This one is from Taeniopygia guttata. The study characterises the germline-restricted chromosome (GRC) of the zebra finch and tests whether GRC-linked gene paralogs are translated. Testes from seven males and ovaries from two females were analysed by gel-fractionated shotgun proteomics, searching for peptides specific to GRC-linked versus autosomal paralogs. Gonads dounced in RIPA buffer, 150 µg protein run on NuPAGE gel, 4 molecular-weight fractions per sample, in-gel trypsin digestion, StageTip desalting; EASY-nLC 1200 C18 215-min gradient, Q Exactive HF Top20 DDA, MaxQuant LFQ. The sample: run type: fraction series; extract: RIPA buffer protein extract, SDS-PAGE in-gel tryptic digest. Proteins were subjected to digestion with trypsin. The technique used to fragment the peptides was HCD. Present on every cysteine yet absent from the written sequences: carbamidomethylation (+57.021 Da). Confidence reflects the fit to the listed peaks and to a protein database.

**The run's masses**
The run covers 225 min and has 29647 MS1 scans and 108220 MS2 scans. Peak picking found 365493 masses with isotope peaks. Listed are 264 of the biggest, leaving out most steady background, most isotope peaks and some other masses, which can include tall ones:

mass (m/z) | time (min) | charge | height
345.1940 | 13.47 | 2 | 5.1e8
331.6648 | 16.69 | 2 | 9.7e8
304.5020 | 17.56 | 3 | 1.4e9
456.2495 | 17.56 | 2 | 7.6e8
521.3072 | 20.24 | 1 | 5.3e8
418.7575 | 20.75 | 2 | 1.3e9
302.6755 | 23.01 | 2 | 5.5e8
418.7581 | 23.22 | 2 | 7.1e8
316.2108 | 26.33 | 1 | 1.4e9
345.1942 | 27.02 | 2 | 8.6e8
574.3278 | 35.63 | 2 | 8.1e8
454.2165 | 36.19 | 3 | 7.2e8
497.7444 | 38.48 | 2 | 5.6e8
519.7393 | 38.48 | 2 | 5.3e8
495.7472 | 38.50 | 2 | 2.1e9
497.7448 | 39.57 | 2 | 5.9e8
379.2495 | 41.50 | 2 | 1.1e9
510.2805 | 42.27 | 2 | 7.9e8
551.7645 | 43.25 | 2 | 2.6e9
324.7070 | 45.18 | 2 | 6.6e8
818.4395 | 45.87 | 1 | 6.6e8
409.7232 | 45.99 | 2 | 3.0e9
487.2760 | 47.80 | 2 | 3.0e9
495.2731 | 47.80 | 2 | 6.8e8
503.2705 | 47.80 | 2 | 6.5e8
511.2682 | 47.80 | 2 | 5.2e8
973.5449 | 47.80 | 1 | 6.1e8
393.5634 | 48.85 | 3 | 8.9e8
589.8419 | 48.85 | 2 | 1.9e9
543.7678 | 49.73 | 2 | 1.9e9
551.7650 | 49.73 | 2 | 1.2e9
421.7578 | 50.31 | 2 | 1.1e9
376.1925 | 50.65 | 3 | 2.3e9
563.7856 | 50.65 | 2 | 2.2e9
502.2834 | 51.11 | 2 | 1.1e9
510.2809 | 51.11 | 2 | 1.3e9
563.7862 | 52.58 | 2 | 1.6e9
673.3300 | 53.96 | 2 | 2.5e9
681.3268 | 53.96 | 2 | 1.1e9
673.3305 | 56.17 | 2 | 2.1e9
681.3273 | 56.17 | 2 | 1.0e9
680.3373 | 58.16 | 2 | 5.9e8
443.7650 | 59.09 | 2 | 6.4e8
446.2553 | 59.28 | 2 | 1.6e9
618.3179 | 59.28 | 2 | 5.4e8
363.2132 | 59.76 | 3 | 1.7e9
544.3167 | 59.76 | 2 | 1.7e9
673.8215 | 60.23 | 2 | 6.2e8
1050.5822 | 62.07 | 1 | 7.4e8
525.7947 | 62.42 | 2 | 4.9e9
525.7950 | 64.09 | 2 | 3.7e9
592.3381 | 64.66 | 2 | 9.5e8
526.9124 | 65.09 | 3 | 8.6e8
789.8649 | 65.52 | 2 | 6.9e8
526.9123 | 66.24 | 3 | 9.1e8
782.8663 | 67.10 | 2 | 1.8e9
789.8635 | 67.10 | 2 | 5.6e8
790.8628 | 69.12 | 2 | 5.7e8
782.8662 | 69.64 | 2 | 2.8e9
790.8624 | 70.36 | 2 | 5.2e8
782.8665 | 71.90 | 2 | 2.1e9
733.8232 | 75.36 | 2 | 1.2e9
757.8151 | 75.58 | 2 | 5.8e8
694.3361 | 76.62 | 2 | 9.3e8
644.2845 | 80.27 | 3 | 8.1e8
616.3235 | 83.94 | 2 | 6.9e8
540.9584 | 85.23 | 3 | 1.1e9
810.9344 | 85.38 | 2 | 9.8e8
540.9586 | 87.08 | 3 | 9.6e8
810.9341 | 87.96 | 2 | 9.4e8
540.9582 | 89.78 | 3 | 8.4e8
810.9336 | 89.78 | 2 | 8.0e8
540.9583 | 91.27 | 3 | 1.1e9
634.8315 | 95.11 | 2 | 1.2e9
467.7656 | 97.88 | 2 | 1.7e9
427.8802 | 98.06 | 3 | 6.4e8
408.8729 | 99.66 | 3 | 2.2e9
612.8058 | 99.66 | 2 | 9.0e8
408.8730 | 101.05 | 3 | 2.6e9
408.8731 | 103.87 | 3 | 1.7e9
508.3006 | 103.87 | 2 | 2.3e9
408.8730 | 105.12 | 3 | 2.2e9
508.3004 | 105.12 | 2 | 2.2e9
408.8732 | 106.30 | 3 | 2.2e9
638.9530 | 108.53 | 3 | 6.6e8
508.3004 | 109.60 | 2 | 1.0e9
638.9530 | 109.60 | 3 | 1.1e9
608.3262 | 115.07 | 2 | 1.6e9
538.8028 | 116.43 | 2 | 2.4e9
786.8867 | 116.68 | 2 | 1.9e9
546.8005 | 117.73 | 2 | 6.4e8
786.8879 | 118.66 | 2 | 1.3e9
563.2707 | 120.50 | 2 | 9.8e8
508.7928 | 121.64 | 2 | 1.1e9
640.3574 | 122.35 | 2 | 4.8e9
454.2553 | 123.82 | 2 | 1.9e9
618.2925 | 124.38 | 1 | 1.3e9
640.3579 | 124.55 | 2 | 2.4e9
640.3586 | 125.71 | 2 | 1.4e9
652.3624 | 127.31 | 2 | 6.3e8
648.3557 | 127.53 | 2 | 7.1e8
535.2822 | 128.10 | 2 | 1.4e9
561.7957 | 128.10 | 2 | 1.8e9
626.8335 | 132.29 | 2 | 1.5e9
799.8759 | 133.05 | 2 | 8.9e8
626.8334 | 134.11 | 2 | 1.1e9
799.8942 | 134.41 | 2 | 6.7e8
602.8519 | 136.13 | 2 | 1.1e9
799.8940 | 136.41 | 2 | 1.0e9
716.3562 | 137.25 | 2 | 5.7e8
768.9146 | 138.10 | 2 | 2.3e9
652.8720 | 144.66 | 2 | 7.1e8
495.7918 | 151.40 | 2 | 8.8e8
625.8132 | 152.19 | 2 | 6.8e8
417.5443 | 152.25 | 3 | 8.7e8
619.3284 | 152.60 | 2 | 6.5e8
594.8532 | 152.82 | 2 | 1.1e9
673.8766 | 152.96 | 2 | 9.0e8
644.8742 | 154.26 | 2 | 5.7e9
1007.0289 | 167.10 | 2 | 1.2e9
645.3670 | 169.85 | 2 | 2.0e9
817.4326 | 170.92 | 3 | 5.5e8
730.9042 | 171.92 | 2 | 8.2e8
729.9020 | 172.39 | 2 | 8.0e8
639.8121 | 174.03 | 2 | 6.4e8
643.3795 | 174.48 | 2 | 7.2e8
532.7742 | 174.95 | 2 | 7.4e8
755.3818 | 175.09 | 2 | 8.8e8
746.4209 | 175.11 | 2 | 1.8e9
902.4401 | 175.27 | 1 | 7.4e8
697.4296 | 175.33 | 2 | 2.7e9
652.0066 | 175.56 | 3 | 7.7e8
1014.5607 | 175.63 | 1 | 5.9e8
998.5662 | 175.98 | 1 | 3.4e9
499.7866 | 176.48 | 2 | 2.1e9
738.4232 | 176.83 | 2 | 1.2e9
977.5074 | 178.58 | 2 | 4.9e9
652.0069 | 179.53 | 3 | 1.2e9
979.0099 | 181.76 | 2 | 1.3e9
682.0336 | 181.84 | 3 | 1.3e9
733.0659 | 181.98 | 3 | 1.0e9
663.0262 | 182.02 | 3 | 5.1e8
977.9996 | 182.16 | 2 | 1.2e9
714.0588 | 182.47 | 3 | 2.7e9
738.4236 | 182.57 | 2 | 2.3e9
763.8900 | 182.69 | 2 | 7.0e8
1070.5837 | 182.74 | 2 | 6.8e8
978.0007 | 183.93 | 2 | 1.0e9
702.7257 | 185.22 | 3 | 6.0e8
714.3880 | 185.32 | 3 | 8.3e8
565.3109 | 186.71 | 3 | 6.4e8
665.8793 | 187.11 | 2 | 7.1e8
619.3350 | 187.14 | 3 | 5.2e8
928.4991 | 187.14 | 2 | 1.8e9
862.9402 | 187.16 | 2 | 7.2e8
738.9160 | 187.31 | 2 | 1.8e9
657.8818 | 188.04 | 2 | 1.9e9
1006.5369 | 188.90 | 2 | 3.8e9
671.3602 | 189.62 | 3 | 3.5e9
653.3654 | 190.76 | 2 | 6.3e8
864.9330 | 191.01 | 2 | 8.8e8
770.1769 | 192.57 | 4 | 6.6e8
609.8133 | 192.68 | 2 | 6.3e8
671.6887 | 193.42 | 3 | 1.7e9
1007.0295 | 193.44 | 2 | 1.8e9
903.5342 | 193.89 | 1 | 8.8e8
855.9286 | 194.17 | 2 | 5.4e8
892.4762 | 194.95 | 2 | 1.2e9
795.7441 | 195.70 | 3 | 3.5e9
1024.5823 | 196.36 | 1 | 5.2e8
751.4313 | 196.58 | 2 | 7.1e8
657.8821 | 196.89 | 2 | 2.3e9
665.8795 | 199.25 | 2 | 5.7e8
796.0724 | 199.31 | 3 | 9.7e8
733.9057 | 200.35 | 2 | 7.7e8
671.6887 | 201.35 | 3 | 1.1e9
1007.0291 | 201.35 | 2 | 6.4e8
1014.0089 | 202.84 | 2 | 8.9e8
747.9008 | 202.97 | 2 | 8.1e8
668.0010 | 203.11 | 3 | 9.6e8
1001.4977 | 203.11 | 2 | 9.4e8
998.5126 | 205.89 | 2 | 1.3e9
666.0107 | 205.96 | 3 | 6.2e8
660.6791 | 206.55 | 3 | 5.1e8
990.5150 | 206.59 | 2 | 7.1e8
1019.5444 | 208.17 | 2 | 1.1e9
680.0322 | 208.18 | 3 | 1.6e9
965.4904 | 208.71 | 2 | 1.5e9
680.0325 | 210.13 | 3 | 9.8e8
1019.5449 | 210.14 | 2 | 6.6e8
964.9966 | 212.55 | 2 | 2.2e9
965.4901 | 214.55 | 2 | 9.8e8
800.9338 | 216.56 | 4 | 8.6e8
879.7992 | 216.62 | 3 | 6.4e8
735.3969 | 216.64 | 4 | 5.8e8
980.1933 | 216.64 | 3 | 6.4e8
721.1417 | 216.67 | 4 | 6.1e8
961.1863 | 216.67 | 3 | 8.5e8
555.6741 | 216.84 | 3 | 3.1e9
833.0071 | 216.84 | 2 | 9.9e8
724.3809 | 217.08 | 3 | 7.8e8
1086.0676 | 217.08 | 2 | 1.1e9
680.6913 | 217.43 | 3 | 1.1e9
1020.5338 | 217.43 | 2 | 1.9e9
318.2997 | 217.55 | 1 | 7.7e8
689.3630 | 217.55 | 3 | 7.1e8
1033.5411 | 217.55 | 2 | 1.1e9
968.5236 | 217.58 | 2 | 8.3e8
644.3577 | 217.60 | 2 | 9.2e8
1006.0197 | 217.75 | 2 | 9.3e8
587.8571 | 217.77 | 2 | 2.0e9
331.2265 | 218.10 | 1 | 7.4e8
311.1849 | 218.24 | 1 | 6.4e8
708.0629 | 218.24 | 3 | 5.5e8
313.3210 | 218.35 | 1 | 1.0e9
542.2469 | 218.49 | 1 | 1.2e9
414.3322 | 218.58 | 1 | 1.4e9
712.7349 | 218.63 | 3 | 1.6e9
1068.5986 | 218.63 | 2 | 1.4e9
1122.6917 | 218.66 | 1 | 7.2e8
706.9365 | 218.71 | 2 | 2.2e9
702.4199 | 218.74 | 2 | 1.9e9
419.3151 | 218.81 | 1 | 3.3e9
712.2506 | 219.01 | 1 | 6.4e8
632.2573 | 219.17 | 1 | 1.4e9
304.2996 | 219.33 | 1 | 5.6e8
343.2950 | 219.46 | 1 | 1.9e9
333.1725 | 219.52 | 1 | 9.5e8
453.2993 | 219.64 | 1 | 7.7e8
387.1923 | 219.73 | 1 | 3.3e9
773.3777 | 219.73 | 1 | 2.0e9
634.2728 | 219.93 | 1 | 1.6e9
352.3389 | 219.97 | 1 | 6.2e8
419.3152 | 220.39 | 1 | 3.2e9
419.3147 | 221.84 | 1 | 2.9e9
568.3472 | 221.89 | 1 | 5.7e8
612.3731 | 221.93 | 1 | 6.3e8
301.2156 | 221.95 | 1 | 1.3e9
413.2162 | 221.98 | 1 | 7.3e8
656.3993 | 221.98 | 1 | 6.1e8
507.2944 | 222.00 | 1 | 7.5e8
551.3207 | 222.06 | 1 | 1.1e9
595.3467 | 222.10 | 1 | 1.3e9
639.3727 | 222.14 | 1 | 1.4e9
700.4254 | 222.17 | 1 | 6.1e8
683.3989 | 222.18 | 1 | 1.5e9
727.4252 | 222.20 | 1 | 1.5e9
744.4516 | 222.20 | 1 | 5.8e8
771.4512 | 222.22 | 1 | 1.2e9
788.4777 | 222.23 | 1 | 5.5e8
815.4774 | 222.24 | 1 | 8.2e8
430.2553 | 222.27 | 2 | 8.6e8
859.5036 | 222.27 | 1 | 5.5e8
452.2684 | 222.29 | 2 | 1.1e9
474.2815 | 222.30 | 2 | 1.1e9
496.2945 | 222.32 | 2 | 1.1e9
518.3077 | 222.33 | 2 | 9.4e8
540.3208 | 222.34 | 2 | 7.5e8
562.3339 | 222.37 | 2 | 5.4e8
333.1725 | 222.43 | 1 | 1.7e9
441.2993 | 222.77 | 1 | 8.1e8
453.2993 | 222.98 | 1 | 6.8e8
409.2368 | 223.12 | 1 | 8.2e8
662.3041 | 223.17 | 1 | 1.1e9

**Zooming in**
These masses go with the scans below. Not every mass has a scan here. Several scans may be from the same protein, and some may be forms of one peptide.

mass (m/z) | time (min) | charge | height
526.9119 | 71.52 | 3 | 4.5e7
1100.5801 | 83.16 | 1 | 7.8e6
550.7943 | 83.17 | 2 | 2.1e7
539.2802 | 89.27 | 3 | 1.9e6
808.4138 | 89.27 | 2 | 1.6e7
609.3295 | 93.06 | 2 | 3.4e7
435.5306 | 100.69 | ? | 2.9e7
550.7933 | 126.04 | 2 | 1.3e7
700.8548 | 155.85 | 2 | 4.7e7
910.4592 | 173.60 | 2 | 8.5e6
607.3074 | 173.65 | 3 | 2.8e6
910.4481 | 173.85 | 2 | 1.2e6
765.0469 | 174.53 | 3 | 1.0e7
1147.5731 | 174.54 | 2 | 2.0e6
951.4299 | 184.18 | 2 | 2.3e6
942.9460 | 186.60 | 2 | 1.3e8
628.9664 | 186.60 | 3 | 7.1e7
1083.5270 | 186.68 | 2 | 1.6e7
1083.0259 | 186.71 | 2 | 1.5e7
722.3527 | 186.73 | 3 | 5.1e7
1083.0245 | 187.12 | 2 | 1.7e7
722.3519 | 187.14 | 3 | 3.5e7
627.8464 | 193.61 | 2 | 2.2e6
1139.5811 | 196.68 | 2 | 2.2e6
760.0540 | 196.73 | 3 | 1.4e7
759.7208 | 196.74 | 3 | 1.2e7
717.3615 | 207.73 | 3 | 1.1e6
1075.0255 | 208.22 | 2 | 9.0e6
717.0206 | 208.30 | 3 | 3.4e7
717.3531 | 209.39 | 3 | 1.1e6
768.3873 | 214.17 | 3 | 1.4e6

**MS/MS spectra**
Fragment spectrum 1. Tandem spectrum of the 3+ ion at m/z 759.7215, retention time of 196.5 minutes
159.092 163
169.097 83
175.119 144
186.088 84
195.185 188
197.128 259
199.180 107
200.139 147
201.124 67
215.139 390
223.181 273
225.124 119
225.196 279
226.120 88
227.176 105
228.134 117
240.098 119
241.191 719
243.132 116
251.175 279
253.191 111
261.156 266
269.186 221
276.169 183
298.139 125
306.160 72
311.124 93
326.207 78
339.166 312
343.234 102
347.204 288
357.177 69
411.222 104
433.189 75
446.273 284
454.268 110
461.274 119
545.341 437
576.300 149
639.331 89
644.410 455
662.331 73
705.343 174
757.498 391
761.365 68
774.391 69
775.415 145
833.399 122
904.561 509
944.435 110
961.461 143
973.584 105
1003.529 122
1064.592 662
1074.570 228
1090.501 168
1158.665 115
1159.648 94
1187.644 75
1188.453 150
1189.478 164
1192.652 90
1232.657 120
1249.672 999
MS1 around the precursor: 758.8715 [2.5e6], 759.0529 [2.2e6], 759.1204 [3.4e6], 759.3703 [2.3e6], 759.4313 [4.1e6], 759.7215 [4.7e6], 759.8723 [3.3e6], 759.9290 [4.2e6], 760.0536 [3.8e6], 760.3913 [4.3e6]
Ranking:
  KTPMGFILDALEQQEDSINK (high, 99%)
Peak labels:
y2 261.156
y4 461.274
y5 576.300
b6 662.331
y6 705.343
b7 775.415
y7 833.399
y8-NH3 944.435
y8 961.461
b9 1003.529
b10 1074.570
y9 1090.501
a11 1159.648
b11 1187.644

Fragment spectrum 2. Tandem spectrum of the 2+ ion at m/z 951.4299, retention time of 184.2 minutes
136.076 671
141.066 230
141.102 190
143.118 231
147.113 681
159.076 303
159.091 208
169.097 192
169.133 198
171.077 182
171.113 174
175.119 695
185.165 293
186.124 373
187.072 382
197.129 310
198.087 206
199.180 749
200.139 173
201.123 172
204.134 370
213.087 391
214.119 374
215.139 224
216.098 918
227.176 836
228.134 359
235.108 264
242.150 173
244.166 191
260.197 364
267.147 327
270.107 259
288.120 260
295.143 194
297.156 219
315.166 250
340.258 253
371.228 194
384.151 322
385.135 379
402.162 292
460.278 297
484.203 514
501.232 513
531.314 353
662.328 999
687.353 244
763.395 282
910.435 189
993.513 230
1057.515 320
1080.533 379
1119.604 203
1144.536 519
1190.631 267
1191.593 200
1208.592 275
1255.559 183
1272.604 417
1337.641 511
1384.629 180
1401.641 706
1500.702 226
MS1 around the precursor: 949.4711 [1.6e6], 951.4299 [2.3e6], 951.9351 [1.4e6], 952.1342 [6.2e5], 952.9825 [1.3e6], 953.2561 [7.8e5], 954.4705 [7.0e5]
Ranking:
  N(+0.98)ATNVEQSFM(+15.99)TMAAEIK (fairly high, 90%)
Peak labels:
y1 147.113
a2 159.076
b2 187.072
y2 260.197
b3-H2O 270.107
b3 288.120
internal-TNV-H2O 297.156
internal-TNV 315.166
y3-H2O 371.228
b4-H2O 384.151
b4-NH3 385.135
b4 402.162
y4 460.278
b5-NH3 484.203
b5 501.232
y5 531.314
y7 763.395
y8 910.435
y9-CH4SO 993.513
y9 1057.515
y10-CH4SO 1080.533
y10 1144.536
y11-CH4SO 1208.592
y11-NH3 1255.559
y11 1272.604
y12-CH4SO 1337.641
y12-NH3 1384.629
y12 1401.641
y13 1500.702

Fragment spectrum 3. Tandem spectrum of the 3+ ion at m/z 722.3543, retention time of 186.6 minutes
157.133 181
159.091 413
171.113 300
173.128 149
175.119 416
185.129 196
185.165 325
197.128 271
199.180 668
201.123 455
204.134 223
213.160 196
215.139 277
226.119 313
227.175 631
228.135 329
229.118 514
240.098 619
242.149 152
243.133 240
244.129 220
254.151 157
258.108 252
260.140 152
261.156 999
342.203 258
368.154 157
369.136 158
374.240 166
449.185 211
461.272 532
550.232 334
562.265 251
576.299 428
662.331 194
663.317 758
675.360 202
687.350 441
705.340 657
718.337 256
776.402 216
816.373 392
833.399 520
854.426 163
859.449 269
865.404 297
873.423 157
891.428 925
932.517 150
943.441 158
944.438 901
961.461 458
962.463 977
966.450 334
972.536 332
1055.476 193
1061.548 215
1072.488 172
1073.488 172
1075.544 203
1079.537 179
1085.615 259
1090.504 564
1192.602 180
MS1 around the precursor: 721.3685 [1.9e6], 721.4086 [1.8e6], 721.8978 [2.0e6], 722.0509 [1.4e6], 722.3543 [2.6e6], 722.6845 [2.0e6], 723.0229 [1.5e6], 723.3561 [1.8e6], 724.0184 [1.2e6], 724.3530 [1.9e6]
Against scan 1, the neutral mass is about 112.10 Da lighter. Recurring here: scan 1's y2, y4, y5, y6, y7, y8 and y9. Shifted by that mass: that scan's b6 to 550.232 (b5 here), b7 to 663.317 (b6 here), b9 to 891.428 (b8 here), b10 to 962.463 (b9 here), b11 to 1075.544 (b10 here).
Ranking:
  TPM(+15.99)GFILDALEQQEDSINK (high, 99%)
Peak labels:
internal-AL-CO 157.133
a2 171.113
internal-SI-CO 173.128
internal-AL 185.129
internal-IL-CO 199.180
internal-SI 201.123
internal-LE-CO 215.139
internal-IL 227.175
internal-IN 228.135
internal-LD 229.118
internal-EQ-H2O 240.098
internal-LE 243.133
y2-NH3 244.129
internal-EQ 258.108
y2 261.156
internal-ILD 342.203
y3 374.240
internal-PM(+15.99)GF 449.185
y4 461.272
b5 550.232
y5 576.299
b6 663.317
y6 705.340
b7 776.402
y7-NH3 816.373
y7 833.399
b8-H2O 873.423
b8 891.428
y8-H2O 943.441
y8 961.461
b9 962.463
y9-H2O 1072.488
y9-H2O 13C 1073.488
b10 1075.544
y9 1090.504

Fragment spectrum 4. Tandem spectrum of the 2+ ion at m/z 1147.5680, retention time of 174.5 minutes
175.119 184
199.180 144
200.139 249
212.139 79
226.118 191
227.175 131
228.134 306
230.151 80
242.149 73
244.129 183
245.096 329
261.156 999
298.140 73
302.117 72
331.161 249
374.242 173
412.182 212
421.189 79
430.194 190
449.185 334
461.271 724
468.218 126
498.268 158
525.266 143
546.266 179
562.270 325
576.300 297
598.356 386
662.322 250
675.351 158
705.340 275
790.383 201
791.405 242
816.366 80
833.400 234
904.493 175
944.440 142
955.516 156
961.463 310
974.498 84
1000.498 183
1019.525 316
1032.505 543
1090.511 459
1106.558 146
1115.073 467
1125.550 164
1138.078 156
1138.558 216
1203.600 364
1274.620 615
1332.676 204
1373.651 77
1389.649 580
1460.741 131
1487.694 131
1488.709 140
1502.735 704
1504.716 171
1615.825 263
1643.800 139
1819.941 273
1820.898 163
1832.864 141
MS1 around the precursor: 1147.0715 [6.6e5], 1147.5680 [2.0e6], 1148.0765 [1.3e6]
Ranking:
  KTPM(+15.99)GFILDALEQQEDSINK at M+1 (fairly high, 95%)
Peak labels:
internal-IL-CO 199.180
internal-IN-CO 200.139
b2-H2O 212.139
internal-IL 227.175
internal-IN 228.134
b2 230.151
y2-NH3 244.129
internal-PM(+15.99) 245.096
y2 261.156
internal-PM(+15.99)G 302.117
y3 374.242
internal-DSIN 430.194
internal-PM(+15.99)GF 449.185
y4 461.271
internal-PM(+15.99)GFI 562.270
y5 576.300
internal-PM(+15.99)GFIL 675.351
y6 705.340
b7 791.405
y7-NH3 816.366
y7 833.400
b8 904.493
y8-NH3 944.440
y8 961.463
y18-CH4SO++ 1000.498
b9 1019.525
y18++ 1032.505
y9 1090.511
precursor-CH4SO++ 1115.073
precursor-H2O++ 1138.078
precursor-NH3++ 1138.558
y10 1203.600
y11 1274.620
b12 1332.676
y12 1389.649
b13 1460.741
y13 1502.735
y14 1615.825
y16 1819.941
b16 1832.864

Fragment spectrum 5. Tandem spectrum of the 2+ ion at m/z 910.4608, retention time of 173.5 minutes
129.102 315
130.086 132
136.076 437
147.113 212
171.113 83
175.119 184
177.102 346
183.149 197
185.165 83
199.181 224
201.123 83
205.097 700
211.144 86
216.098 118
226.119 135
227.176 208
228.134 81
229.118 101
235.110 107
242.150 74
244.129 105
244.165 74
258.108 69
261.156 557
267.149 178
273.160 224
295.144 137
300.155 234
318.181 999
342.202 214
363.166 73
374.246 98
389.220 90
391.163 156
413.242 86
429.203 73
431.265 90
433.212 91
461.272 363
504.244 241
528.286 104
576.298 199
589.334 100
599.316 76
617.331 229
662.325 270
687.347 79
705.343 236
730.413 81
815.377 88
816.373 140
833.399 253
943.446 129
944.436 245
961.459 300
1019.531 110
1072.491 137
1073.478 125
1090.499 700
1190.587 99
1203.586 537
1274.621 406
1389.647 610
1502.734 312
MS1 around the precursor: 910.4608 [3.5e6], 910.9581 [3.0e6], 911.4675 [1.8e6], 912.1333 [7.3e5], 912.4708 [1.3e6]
Relative to scan 1, the neutral mass is about 457.24 Da lighter. The peaks in common include that scan's y2, y4, y5, y6, y7, y8 and y9. Moved by the same mass: that scan's b6 to 205.097 (b2 here), b7 to 318.181 (b3 here), b10 to 617.331 (b6 here), b11 to 730.413 (b7 here).
Ranking:
  GFILDALEQQEDSINK (high, 99%)
Peak labels:
y1-H2O 129.102
y1-NH3 130.086
y1 147.113
a2 177.102
internal-IL-CO 199.181
internal-SI 201.123
b2 205.097
internal-IL 227.176
internal-IN 228.134
internal-LD 229.118
y2-NH3 244.129
internal-EQ 258.108
y2 261.156
internal-LDA 300.155
b3 318.181
internal-ILD 342.202
internal-FIL 374.246
internal-ILDA 413.242
b4 431.265
y4 461.272
b5-H2O 528.286
y5 576.298
a6 589.334
b6-H2O 599.316
b6 617.331
y6 705.343
b7 730.413
y7-NH3 816.373
y7 833.399
y8-H2O 943.446
y8-NH3 944.436
y8 961.459
y9-H2O 1072.491
y9-NH3 1073.478
y9 1090.499
y10 1203.586
y11 1274.621
y12 1389.647
y13 1502.734

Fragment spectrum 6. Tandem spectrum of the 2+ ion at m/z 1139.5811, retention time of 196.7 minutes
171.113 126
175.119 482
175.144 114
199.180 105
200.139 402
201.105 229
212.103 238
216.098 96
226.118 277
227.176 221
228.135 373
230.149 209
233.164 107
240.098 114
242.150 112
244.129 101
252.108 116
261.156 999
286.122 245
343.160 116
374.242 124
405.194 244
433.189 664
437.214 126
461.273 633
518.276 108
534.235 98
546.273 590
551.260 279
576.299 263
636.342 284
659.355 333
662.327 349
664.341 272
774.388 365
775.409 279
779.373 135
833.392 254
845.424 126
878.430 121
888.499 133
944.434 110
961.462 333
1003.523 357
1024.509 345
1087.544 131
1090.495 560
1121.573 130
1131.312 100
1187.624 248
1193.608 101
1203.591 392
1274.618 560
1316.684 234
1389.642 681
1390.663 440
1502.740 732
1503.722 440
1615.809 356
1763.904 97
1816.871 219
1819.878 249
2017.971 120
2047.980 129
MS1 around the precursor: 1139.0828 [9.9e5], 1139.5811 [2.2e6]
Ranking:
  KTPMGFILDALEQQEDSINK at M+1 (high, 99%)
Peak labels:
internal-IL-CO 199.180
internal-IN-CO 200.139
internal-IL 227.176
internal-IN 228.135
b2 230.149
y2-NH3 244.129
y2 261.156
internal-PMG 286.122
y3 374.242
internal-PMGF 433.189
y4 461.273
internal-PMGFI 546.273
y5 576.299
internal-PMGFIL 659.355
b6 662.327
b7 775.409
y7 833.392
b8 888.499
y8-NH3 944.434
y8 961.462
b9 1003.523
y18++ 1024.509
y9 1090.495
y10 1203.591
y11 1274.618
b12 1316.684
y12 1389.642
y13 1502.740
y14 1615.809
b16 1816.871
y16 1819.878
y18 2047.980

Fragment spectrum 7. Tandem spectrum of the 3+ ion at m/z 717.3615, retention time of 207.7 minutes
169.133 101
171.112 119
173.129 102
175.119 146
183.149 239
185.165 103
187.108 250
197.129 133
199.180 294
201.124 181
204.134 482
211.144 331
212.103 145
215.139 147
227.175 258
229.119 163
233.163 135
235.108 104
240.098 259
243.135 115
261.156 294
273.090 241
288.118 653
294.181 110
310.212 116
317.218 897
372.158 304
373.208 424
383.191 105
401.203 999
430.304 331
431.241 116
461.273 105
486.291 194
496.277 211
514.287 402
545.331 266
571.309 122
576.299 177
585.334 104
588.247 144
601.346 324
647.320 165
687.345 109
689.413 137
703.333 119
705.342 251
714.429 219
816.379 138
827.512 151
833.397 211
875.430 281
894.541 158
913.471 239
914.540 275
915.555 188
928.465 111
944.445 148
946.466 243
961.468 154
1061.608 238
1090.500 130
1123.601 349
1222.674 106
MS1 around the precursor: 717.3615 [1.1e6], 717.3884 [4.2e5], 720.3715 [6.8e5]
Ranking:
  TPMGFILDALEQQEDSINK at M+1 (fairly high, 90%)
Peak labels:
a2 171.112
y2 261.156
y4 461.273
y5 576.299
b6 647.320
y6 705.342
y7-NH3 816.379
y7 833.397
b8 875.430
b9-H2O 928.465
y8-NH3 944.445
b9 946.466
y8 961.468
y9 1090.500

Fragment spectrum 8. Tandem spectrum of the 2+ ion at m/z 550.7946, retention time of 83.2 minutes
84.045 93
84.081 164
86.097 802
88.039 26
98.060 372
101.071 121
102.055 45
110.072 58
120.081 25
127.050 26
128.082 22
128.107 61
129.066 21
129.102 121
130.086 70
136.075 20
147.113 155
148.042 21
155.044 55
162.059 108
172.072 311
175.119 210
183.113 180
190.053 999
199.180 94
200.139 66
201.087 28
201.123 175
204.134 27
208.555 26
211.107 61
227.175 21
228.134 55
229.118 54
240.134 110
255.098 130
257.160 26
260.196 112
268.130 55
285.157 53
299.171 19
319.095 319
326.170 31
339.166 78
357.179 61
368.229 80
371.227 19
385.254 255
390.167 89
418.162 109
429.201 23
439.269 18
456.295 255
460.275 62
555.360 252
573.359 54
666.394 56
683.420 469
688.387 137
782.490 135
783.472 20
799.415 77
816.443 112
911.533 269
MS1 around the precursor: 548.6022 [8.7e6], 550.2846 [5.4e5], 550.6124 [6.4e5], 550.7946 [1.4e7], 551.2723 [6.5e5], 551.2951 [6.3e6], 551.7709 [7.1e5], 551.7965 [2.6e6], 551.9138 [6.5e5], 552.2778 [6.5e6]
Ranking:
  (+42.01)-M(+15.99)EVQVAPLR (high, 99%)
Peak labels:
imm(E-H2O) 84.045
imm(L/I) 86.097
imm(Q) 101.071
imm(E) 102.055
a1 162.059
y1 175.119
b1 190.053
internal-VQ-CO 200.139
internal-EV-CO 201.123
internal-EV-H2O 211.107
internal-VQ 228.134
internal-EV 229.118
b2-CH4SO 255.098
internal-QVA 299.171
b2 319.095
internal-EVQ-H2O 339.166
internal-EVQ 357.179
y3-NH3 368.229
y3 385.254
a3 390.167
b3 418.162
y4-NH3 439.269
y4 456.295
y5 555.360
y6-NH3 666.394
y6 683.420
y7 782.490
y8 911.533
Likely also present: GNIQDLAELK [z=2] - y1 147.113, b2 172.072, y2 260.196, b3 285.157, y4 460.275, y5 573.359, y6 688.387, y7 816.443

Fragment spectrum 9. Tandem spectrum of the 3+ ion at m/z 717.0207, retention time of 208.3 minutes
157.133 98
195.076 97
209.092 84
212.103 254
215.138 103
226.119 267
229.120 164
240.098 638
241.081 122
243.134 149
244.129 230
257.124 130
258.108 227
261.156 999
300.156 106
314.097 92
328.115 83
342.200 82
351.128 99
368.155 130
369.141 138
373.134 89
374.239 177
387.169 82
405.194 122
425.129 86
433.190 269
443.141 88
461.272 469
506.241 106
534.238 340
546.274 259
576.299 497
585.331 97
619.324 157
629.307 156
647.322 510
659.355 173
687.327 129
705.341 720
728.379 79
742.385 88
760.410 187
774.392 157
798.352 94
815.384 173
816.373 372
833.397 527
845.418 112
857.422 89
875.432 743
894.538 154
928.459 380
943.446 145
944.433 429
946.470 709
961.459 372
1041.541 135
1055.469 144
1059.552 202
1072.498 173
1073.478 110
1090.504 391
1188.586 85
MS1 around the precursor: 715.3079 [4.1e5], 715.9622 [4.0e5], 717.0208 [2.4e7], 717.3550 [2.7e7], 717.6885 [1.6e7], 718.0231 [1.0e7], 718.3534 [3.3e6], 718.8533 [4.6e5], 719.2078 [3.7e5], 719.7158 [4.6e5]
Against scan 3, the neutral mass is about 16.00 Da lighter. The peaks in common include scan 3's y2, y3, y4, y5, y6, y7, y8 and y9. Shifted by that mass: that scan's b5 to 534.238, b6 to 647.322, b7 to 760.410, b8 to 875.432, b9 to 946.470.
Ranking:
  TPMGFILDALEQQEDSINK (high, 99%)
Peak labels:
internal-LE-CO 215.138
internal-LD 229.120
internal-EQ-H2O 240.098
internal-LE 243.134
y2-NH3 244.129
internal-QQ 257.124
internal-EQ 258.108
y2 261.156
internal-LDA 300.156
internal-ILD 342.200
internal-QED 373.134
y3 374.239
b4 387.169
internal-PMGF 433.190
y4 461.272
a5 506.241
b5 534.238
internal-PMGFI 546.274
y5 576.299
a6 619.324
b6-H2O 629.307
b6 647.322
internal-PMGFIL 659.355
y6-H2O 687.327
y6 705.341
b7 760.410
y7-H2O 815.384
y7-NH3 816.373
y7 833.397
b8-H2O 857.422
b8 875.432
b9-H2O 928.459
y8-H2O 943.446
y8-NH3 944.433
b9 946.470
y8 961.459
b10-H2O 1041.541
b10 1059.552
y9-H2O 1072.498
y9-NH3 1073.478
y9 1090.504
b11 1188.586

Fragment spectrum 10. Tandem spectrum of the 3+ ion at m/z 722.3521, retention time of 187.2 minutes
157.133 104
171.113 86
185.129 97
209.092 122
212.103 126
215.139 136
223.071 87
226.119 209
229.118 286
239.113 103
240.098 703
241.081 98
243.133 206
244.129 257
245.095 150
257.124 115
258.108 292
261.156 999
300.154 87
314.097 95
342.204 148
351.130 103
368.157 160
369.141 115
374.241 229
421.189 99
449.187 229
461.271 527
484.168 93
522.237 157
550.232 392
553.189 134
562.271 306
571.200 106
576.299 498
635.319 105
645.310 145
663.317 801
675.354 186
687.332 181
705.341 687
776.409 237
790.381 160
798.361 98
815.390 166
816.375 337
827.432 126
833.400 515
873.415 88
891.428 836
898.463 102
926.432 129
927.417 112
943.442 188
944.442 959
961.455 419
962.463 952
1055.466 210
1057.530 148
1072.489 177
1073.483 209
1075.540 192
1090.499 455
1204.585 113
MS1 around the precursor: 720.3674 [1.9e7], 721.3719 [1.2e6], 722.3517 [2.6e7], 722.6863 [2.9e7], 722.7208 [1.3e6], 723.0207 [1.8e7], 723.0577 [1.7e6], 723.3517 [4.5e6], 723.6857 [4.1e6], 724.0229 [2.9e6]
The same precursor as scan 3. Recurring here: scan 3's y2, y3, y4, y5, y6, y7, y8 and y9.
Ranking:
  TPM(+15.99)GFILDALEQQEDSINK (high, 99%)
Peak labels:
internal-AL-CO 157.133
a2 171.113
internal-AL 185.129
internal-LE-CO 215.139
internal-LD 229.118
internal-EQ-H2O 240.098
internal-LE 243.133
y2-NH3 244.129
internal-PM(+15.99) 245.095
internal-QQ 257.124
internal-EQ 258.108
y2 261.156
internal-LDA 300.154
internal-ILD 342.204
y3 374.241
internal-PM(+15.99)GF 449.187
y4 461.271
a5 522.237
b5 550.232
internal-PM(+15.99)GFI 562.271
y5 576.299
a6 635.319
b6-H2O 645.310
b6 663.317
internal-PM(+15.99)GFIL 675.354
y6-H2O 687.332
y6 705.341
y7-H2O 815.390
y7-NH3 816.375
b8-CH4SO 827.432
y7 833.400
b8-H2O 873.415
b8 891.428
b9-CH4SO 898.463
y8-H2O 943.442
y8 961.455
b9 962.463
b10-H2O 1057.530
y9-H2O 1072.489
y9-NH3 1073.483
b10 1075.540
y9 1090.499
b11 1204.585

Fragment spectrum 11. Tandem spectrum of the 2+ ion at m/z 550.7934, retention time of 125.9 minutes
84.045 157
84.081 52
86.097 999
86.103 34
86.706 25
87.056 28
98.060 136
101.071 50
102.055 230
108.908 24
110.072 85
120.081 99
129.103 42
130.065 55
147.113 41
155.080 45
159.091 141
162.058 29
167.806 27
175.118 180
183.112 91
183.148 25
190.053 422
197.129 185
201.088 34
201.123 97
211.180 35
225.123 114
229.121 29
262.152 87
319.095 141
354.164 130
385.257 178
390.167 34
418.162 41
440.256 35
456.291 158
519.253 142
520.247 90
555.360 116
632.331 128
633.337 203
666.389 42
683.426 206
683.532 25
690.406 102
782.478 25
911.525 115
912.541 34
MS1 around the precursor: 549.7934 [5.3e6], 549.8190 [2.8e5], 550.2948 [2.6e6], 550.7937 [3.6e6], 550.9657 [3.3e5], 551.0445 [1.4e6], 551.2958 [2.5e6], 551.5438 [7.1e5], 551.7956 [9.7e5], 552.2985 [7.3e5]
The same precursor as scan 8, but 43 min later. The peaks in common include that scan's b3, y1, y3, y4, y5, y6, y7 and y8.
Ranking:
  (+42.01)-M(+15.99)EVQVAPLR (high, 99%)
Peak labels:
imm(E-H2O) 84.045
imm(L/I) 86.097
imm(Q) 101.071
imm(E) 102.055
a1 162.058
y1 175.118
b1 190.053
b2 319.095
b3-CH4SO 354.164
y3 385.257
a3 390.167
b3 418.162
y4 456.291
y5 555.360
y6-NH3 666.389
y6 683.426
y7 782.478
y8 911.525

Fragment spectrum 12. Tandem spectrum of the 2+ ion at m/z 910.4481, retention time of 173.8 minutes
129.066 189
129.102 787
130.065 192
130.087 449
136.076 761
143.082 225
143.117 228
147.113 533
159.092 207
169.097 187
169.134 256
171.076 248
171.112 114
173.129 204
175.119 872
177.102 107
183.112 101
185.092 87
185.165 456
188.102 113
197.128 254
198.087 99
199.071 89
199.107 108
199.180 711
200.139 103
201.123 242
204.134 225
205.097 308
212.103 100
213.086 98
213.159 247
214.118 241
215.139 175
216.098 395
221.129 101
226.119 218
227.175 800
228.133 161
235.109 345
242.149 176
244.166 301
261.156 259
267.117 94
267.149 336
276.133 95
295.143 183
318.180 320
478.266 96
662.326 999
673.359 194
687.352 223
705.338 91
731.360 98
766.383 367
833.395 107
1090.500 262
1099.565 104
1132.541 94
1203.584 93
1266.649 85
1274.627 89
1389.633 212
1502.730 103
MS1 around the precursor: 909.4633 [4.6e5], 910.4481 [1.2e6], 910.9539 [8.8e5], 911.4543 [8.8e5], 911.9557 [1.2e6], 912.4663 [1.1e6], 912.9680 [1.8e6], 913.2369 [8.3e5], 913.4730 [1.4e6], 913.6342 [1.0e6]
Same precursor as scan 5 and at about the same time. Recurring here: scan 5's y2, y6, y7, y9, y10, y11, y12 and y13.
Ranking:
  GFILDALEQQEDSINK (fairly high, 90%)
Peak labels:
y1-H2O 129.102
y1-NH3 130.087
y1 147.113
a2 177.102
b2 205.097
y2 261.156
b3 318.180
y6 705.338
y7 833.395
y9 1090.500
y10 1203.584
y11 1274.627
y12 1389.633
y13 1502.730

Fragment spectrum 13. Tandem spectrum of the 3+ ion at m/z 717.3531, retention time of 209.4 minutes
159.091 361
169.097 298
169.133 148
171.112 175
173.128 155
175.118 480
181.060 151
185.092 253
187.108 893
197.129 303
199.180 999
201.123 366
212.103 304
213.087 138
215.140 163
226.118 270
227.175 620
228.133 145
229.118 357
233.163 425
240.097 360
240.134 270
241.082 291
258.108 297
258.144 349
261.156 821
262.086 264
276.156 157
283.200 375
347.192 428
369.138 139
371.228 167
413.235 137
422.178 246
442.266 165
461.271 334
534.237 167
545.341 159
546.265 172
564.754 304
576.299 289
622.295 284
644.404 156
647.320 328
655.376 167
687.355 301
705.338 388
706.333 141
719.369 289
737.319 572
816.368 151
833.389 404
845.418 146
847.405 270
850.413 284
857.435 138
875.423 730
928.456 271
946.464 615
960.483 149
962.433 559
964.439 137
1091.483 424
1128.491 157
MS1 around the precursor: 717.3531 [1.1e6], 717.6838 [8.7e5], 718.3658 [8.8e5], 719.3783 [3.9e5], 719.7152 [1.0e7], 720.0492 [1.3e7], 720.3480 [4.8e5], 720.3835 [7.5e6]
Relative to scan 9, the neutral mass is about 1.00 Da heavier. Shared peaks include that scan's b6, b8, b9, y2, y4, y5, y6 and y7. Shifted by that mass: scan 9's y9 to 1091.483.
Ranking:
  TPMGFILDALEQ(+0.98)QEDSINK (fairly high, 95%)
Peak labels:
a2 171.112
y2 261.156
internal-ILDA 413.235
y4 461.271
b5 534.237
y5 576.299
b6 647.320
y6 705.338
y7-NH3 816.368
y7 833.389
b8 875.423
b9-H2O 928.456
b9 946.464
y8 962.433
y9 1091.483

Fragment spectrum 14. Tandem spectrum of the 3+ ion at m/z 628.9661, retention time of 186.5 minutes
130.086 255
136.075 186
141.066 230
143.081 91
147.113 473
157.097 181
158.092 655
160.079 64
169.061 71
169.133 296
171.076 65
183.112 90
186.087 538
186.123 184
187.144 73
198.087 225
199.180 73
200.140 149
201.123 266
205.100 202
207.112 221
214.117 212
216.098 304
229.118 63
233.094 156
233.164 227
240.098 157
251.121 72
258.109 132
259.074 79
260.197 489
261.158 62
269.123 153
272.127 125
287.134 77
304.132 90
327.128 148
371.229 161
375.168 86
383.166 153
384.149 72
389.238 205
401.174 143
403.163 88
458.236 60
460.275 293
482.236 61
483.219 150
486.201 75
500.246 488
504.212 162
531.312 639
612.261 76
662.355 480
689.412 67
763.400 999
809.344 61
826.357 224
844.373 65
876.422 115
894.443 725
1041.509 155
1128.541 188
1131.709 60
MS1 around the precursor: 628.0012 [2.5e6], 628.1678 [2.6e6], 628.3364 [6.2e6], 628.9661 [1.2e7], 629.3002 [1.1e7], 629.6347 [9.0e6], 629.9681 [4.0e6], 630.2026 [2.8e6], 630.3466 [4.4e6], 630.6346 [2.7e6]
Relative to scan 2, this peptide measures about 16.97 Da lighter. The peaks in common include scan 2's y1, y2, y4, y5 and y7.
Ranking:
  NATNVEQSFMTMAAEIK (high, 99%)
Peak labels:
y1-NH3 130.086
internal-AA 143.081
y1 147.113
a2 158.092
b2-NH3 169.061
b2 186.087
internal-NV-CO 186.123
internal-TN-H2O 198.087
internal-VE-CO 201.123
internal-MT-CO 205.100
internal-NV 214.117
internal-TN 216.098
internal-VE 229.118
internal-MT 233.094
internal-EQ-H2O 240.098
internal-EQ 258.109
y2 260.197
b3-H2O 269.123
b3 287.134
internal-TMA 304.132
y3-H2O 371.229
internal-TMAA 375.168
b4-H2O 383.166
b4-NH3 384.149
y3 389.238
b4 401.174
internal-MAAE 403.163
y4 460.275
b5-H2O 482.236
b5-NH3 483.219
b5 500.246
y5 531.312
b6-NH3 612.261
y6 662.355
y7 763.400
b8 844.373
y8-H2O 876.422
y8 894.443
y9 1041.509
y10 1128.541

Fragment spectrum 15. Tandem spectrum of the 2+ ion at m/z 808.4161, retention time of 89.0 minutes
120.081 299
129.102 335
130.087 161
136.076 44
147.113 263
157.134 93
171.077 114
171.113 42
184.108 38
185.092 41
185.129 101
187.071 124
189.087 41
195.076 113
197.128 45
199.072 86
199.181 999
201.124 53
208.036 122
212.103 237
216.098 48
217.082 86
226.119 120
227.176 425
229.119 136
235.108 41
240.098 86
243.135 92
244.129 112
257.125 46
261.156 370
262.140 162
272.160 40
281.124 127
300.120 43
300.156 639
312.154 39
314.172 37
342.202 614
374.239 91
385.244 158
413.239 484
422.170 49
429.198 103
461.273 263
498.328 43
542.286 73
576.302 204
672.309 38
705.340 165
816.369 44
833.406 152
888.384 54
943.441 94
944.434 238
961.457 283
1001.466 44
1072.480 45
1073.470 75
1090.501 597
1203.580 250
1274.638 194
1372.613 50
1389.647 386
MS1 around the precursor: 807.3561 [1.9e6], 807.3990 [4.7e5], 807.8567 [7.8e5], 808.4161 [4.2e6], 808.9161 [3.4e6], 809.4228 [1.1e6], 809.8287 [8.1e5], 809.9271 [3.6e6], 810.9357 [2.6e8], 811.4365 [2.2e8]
Against scan 12, this peptide measures about 204.06 Da lighter. Shared peaks include scan 12's y1, y2, y6, y7, y9, y10 and y12.
Ranking:
  ILDALEQQEDSINK (high, 99%)
Peak labels:
y1-H2O 129.102
y1-NH3 130.087
y1 147.113
internal-AL-CO 157.134
internal-AL 185.129
internal-DA 187.071
a2 199.181
internal-SI 201.124
b2 227.176
internal-LD 229.119
internal-LE 243.135
y2-NH3 244.129
internal-QQ 257.125
y2 261.156
internal-LDA 300.156
internal-ALE 314.172
b3 342.202
y3 374.239
a4 385.244
b4 413.239
internal-DALE 429.198
y4 461.273
y5 576.302
y6 705.340
y7-NH3 816.369
y7 833.406
y8-H2O 943.441
y8-NH3 944.434
y8 961.457
y9-H2O 1072.480
y9-NH3 1073.470
y9 1090.501
y10 1203.580
y12-NH3 1372.613
y12 1389.647

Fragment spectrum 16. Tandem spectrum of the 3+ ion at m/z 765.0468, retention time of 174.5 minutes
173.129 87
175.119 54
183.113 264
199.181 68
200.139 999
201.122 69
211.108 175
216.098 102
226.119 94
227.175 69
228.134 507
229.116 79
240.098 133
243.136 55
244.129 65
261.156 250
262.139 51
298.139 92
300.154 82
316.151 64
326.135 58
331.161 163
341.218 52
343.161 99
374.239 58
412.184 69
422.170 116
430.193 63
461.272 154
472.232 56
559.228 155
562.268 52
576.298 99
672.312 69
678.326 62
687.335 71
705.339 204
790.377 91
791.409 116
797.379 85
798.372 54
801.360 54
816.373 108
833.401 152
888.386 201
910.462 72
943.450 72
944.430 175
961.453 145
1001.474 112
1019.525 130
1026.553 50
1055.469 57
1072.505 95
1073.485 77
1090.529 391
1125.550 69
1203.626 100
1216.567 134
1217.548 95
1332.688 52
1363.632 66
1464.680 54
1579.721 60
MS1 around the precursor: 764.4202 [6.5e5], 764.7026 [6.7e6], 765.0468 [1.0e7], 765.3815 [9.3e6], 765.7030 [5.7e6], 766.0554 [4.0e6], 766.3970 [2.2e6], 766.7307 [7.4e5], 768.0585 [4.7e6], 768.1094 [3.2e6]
Against scan 1, this peptide measures about 15.98 Da heavier. Recurring here: that scan's y2, y4, y5, y6, y7 and y8. Moved by the same mass: that scan's b7 to 791.409, b9 to 1019.525.
Ranking:
  KTPM(+15.99)GFILDALEQQEDSINK (fairly high, 90%)
Peak labels:
y2-NH3 244.129
y2 261.156
internal-DSI-H2O 298.139
internal-LDA 300.154
internal-DSI 316.151
y3 374.239
internal-DSIN 430.193
y4 461.272
y8-H2O++ 472.232
internal-PM(+15.99)GFI 562.268
y5 576.298
b6 678.326
y6-H2O 687.335
y6 705.339
b7 791.409
y7-NH3 816.373
y7 833.401
y16++ 910.462
y8-H2O 943.450
y8-NH3 944.430
y8 961.453
b9 1019.525
y9-H2O 1072.505
y9-NH3 1073.485
b12 1332.688

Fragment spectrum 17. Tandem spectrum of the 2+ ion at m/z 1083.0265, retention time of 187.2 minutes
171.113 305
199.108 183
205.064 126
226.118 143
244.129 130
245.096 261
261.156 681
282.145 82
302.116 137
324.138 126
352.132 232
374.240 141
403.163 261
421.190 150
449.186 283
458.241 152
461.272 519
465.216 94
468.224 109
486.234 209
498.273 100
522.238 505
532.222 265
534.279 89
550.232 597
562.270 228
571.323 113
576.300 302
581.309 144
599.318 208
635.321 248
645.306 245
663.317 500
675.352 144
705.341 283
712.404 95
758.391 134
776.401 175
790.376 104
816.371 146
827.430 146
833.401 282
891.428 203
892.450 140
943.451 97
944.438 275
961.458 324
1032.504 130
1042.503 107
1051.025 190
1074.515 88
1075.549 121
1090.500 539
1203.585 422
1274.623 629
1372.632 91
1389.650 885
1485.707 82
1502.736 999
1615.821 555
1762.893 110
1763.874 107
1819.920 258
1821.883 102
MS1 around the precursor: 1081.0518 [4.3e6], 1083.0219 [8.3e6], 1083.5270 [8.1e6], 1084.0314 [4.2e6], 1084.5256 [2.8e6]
The same neutral mass as scan 3, at another charge. The peaks in common include that scan's y2, y3, y4, y5, y6, y7, y8 and y9.
Ranking:
  TPM(+15.99)GFILDALEQQEDSINK (high, 99%)
Peak labels:
a2 171.113
b2 199.108
internal-M(+15.99)G 205.064
y2-NH3 244.129
internal-PM(+15.99) 245.096
y2 261.156
b3-CH4SO 282.145
internal-PM(+15.99)G 302.116
internal-M(+15.99)GF 352.132
y3 374.240
b4 403.163
internal-PM(+15.99)GF 449.186
y4 461.272
internal-M(+15.99)GFI 465.216
b5-CH4SO 486.234
a5 522.238
b5-H2O 532.222
b5 550.232
internal-PM(+15.99)GFI 562.270
y5 576.300
b6-CH4SO 599.318
a6 635.321
b6-H2O 645.306
b6 663.317
internal-PM(+15.99)GFIL 675.352
y6 705.341
b7-CH4SO 712.404
b7-H2O 758.391
b7 776.401
y7-NH3 816.371
b8-CH4SO 827.430
y7 833.401
b8 891.428
y8-H2O 943.451
y8 961.458
y18++ 1032.504
precursor-CH4SO++ 1051.025
precursor-NH3++ 1074.515
b10 1075.549
y9 1090.500
y10 1203.585
y11 1274.623
y12-NH3 1372.632
y12 1389.650
y13-NH3 1485.707
y13 1502.736
y14 1615.821
y15 1762.893
y16 1819.920

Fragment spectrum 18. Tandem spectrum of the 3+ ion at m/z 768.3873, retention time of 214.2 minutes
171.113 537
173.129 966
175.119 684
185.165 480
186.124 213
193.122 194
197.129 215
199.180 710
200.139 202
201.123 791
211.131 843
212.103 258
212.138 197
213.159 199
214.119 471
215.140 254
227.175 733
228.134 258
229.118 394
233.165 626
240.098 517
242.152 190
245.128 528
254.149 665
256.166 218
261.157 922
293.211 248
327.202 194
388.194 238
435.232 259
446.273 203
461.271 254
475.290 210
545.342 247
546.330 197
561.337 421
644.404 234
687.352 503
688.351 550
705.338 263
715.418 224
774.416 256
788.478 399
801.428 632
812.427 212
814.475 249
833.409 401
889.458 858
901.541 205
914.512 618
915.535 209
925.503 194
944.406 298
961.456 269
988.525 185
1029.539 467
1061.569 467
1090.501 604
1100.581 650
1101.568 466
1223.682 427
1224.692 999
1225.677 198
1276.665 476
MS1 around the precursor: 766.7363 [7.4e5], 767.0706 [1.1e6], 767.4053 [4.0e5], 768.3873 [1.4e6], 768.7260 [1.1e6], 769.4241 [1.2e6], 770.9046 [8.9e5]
Relative to scan 1, this peptide measures about 26.00 Da heavier. The peaks in common include that scan's y2, y4, y6, y7, y8 and y9. Shifted by that mass: scan 1's b7 to 801.428, b9 to 1029.539, b10 to 1100.581.
Ranking:
  (+26.02)-KTPMGFILDALEQQEDSINK (low, 55%)
Peak labels:
b2 256.166
y2 261.157
y4 461.271
b6 688.351
y6 705.338
b7 801.428
y7 833.409
b8 914.512
y8 961.456
b9 1029.539
y9 1090.501
b10 1100.581

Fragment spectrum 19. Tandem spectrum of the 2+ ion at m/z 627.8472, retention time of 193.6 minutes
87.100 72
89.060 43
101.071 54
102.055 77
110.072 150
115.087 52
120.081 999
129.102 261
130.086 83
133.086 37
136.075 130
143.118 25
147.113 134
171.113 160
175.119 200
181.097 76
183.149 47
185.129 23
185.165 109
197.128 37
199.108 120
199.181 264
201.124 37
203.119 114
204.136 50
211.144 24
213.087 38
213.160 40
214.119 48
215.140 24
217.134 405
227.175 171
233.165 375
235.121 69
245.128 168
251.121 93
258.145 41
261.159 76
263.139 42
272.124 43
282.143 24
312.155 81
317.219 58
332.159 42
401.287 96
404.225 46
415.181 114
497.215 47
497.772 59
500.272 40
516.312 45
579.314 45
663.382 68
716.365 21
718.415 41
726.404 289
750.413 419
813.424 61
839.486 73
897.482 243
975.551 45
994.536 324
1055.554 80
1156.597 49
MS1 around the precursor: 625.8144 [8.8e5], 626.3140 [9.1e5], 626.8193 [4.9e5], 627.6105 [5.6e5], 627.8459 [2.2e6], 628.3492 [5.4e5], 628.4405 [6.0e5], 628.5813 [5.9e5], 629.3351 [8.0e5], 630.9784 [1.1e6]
Ranking:
  FLPFSFDIIR (high, 99%)
Peak labels:
imm(F) 120.081
y1 175.119
a2 233.165
b2 261.159
internal-PFS 332.159
y3 401.287
y8++ 497.772
y4 516.312
y5 663.382
y6 750.413
y7 897.482
y8 994.536

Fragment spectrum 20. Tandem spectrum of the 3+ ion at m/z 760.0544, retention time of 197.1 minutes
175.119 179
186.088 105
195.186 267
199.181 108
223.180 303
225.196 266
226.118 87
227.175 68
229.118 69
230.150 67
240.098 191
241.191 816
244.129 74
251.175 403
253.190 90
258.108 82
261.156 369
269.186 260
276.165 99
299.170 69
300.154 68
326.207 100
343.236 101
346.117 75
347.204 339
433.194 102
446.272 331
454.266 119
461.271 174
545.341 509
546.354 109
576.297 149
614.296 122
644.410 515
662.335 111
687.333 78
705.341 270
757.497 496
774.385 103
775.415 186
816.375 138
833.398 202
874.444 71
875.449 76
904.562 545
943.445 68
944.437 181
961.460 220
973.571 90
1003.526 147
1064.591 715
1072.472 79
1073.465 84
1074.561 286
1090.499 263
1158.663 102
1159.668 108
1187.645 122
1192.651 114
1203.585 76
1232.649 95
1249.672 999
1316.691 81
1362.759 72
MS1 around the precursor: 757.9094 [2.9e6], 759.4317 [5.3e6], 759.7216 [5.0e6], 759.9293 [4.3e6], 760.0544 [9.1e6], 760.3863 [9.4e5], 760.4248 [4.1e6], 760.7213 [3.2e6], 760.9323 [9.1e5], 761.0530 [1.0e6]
Ranking:
  KTPMGFILDALEQQEDSINK at M+1 (high, 99%)
Peak labels:
b2 230.150
y2-NH3 244.129
y2 261.156
internal-LDA 300.154
y4 461.271
y5 576.297
b6 662.335
y6-H2O 687.333
y6 705.341
b7 775.415
y7-NH3 816.375
y7 833.398
y8-H2O 943.445
y8-NH3 944.437
y8 961.460
b9 1003.526
y9-NH3 1073.465
b10 1074.561
y9 1090.499
b11 1187.645
y10 1203.585
b12 1316.691

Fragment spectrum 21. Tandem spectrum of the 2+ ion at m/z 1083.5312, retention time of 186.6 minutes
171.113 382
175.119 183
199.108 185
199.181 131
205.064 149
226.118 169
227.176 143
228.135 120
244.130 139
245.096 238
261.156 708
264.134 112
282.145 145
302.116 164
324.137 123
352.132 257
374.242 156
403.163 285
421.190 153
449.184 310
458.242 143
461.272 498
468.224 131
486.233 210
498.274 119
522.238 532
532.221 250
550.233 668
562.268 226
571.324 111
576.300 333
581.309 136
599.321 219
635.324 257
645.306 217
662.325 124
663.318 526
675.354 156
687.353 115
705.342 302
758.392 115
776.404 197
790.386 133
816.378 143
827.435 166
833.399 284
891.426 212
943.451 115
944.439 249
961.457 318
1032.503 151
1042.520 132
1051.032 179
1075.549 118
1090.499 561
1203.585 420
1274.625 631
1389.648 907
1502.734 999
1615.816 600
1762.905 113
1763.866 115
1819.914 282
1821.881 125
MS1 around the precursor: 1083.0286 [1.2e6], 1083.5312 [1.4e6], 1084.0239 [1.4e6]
Ranking:
  TPM(+15.99)GFILDALEQQEDSINK at M+1 (high, 99%)
Peak labels:
a2 171.113
b2 199.108
internal-IL-CO 199.181
internal-M(+15.99)G 205.064
internal-IL 227.176
internal-IN 228.135
y2-NH3 244.130
internal-PM(+15.99) 245.096
y2 261.156
b3-CH4SO 282.145
internal-PM(+15.99)G 302.116
internal-M(+15.99)GF 352.132
y3 374.242
b4 403.163
internal-PM(+15.99)GF 449.184
y4 461.272
b5-CH4SO 486.233
a5 522.238
b5-H2O 532.221
b5 550.233
internal-PM(+15.99)GFI 562.268
y5 576.300
b6-CH4SO 599.321
a6 635.324
b6-H2O 645.306
b6 663.318
internal-PM(+15.99)GFIL 675.354
y6 705.342
b7-H2O 758.392
b7 776.404
y7-NH3 816.378
b8-CH4SO 827.435
y7 833.399
b8 891.426
y8-H2O 943.451
y8 961.457
y18++ 1032.503
precursor-CH4SO++ 1051.032
b10 1075.549
y9 1090.499
y10 1203.585
y11 1274.625
y12 1389.648
y13 1502.734
y14 1615.816
y16 1819.914

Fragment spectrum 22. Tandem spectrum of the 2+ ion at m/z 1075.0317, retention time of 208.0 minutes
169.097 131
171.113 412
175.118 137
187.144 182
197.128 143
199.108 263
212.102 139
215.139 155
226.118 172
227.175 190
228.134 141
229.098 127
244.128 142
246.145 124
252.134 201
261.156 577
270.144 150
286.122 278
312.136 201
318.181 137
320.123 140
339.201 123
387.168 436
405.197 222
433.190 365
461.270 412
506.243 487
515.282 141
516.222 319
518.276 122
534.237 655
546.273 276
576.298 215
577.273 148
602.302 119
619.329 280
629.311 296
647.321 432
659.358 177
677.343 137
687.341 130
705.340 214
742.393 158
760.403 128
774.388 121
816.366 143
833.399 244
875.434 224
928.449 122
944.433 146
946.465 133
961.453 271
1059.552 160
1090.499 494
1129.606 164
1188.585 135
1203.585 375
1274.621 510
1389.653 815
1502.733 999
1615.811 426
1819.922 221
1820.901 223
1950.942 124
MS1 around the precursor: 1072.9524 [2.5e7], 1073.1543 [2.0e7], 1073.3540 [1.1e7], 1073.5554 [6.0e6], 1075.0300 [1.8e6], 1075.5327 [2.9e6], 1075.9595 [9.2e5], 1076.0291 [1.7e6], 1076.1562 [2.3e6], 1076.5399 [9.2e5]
The same neutral mass as scan 9, in a different charge state and at about the same time. The peaks in common include that scan's b11, y2, y4, y5, y6, y7, y8 and y9.
Ranking:
  TPMGFILDALEQQEDSINK (high, 99%)
Peak labels:
a2 171.113
b2 199.108
internal-IL 227.175
internal-IN 228.134
internal-PM 229.098
y2-NH3 244.128
y2 261.156
internal-PMG 286.122
b3-H2O 312.136
internal-GFI 318.181
b4 387.168
internal-PMGF 433.190
y4 461.270
a5 506.243
b5-H2O 516.222
b5 534.237
internal-PMGFI 546.273
y5 576.298
a6 619.329
b6-H2O 629.311
b6 647.321
internal-PMGFIL 659.358
y6 705.340
b7-H2O 742.393
b7 760.403
y7-NH3 816.366
y7 833.399
b8 875.434
b9-H2O 928.449
y8-NH3 944.433
b9 946.465
y8 961.453
b10 1059.552
y9 1090.499
b11 1188.585
y10 1203.585
y11 1274.621
y12 1389.653
y13 1502.733
y14 1615.811
y16 1819.922
y17 1950.942

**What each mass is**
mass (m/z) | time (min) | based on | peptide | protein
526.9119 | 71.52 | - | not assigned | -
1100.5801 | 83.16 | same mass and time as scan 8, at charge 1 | (+42.01)-M(+15.99)EVQVAPLR | ARL6IP5
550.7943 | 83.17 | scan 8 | (+42.01)-M(+15.99)EVQVAPLR | ARL6IP5
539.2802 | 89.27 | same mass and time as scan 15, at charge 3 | ILDALEQQEDSINK | ARL6IP5
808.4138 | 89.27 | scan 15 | ILDALEQQEDSINK | ARL6IP5
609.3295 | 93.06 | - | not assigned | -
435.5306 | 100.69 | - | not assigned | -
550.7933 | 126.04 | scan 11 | (+42.01)-M(+15.99)EVQVAPLR | ARL6IP5
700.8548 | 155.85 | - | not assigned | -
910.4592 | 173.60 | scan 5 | GFILDALEQQEDSINK | ARL6IP5
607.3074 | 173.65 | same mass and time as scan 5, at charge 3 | GFILDALEQQEDSINK | ARL6IP5
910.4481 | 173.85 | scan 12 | GFILDALEQQEDSINK | ARL6IP5
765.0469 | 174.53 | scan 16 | KTPM(+15.99)GFILDALEQQEDSINK | ARL6IP5
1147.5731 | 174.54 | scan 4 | KTPM(+15.99)GFILDALEQQEDSINK at M+1 | ARL6IP5
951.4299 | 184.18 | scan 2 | N(+0.98)ATNVEQSFM(+15.99)TMAAEIK | Putative RAB1B member RAS oncogene family variant 3 (B5FZE1)
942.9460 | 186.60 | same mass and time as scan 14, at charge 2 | NATNVEQSFMTMAAEIK | Putative RAB1B member RAS oncogene family variant 3 (B5FZE1)
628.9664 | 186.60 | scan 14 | NATNVEQSFMTMAAEIK | Putative RAB1B member RAS oncogene family variant 3 (B5FZE1)
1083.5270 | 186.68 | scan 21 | TPM(+15.99)GFILDALEQQEDSINK at M+1 | ARL6IP5
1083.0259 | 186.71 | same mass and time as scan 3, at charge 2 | TPM(+15.99)GFILDALEQQEDSINK | ARL6IP5
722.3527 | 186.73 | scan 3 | TPM(+15.99)GFILDALEQQEDSINK | ARL6IP5
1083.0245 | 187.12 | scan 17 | TPM(+15.99)GFILDALEQQEDSINK | ARL6IP5
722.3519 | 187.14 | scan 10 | TPM(+15.99)GFILDALEQQEDSINK | ARL6IP5
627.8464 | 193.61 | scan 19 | FLPFSFDIIR | ATP6V0A1
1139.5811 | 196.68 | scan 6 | KTPMGFILDALEQQEDSINK at M+1 | ARL6IP5
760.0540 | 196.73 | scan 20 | KTPMGFILDALEQQEDSINK at M+1 | ARL6IP5
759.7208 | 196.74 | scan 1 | KTPMGFILDALEQQEDSINK | ARL6IP5
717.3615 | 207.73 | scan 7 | TPMGFILDALEQQEDSINK at M+1 | ARL6IP5
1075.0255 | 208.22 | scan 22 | TPMGFILDALEQQEDSINK | ARL6IP5
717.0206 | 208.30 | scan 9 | TPMGFILDALEQQEDSINK | ARL6IP5
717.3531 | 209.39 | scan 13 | TPMGFILDALEQ(+0.98)QEDSINK | ARL6IP5
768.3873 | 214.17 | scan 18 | (+26.02)-KTPMGFILDALEQQEDSINK (uncertain) | ARL6IP5, if the peptide is right

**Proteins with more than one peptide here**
- Scans 1, 3, 4, 5, 6, 7, 8, 9, 10, 11, 12, 13, 15, 16, 17, 20, 21 and 22: 5 peptides of PRA1 family protein (ARL6IP5, H0ZHM6). These scans cover residues 1-9 and 159-178 of its 188 residues. Scan 18 may belong here too.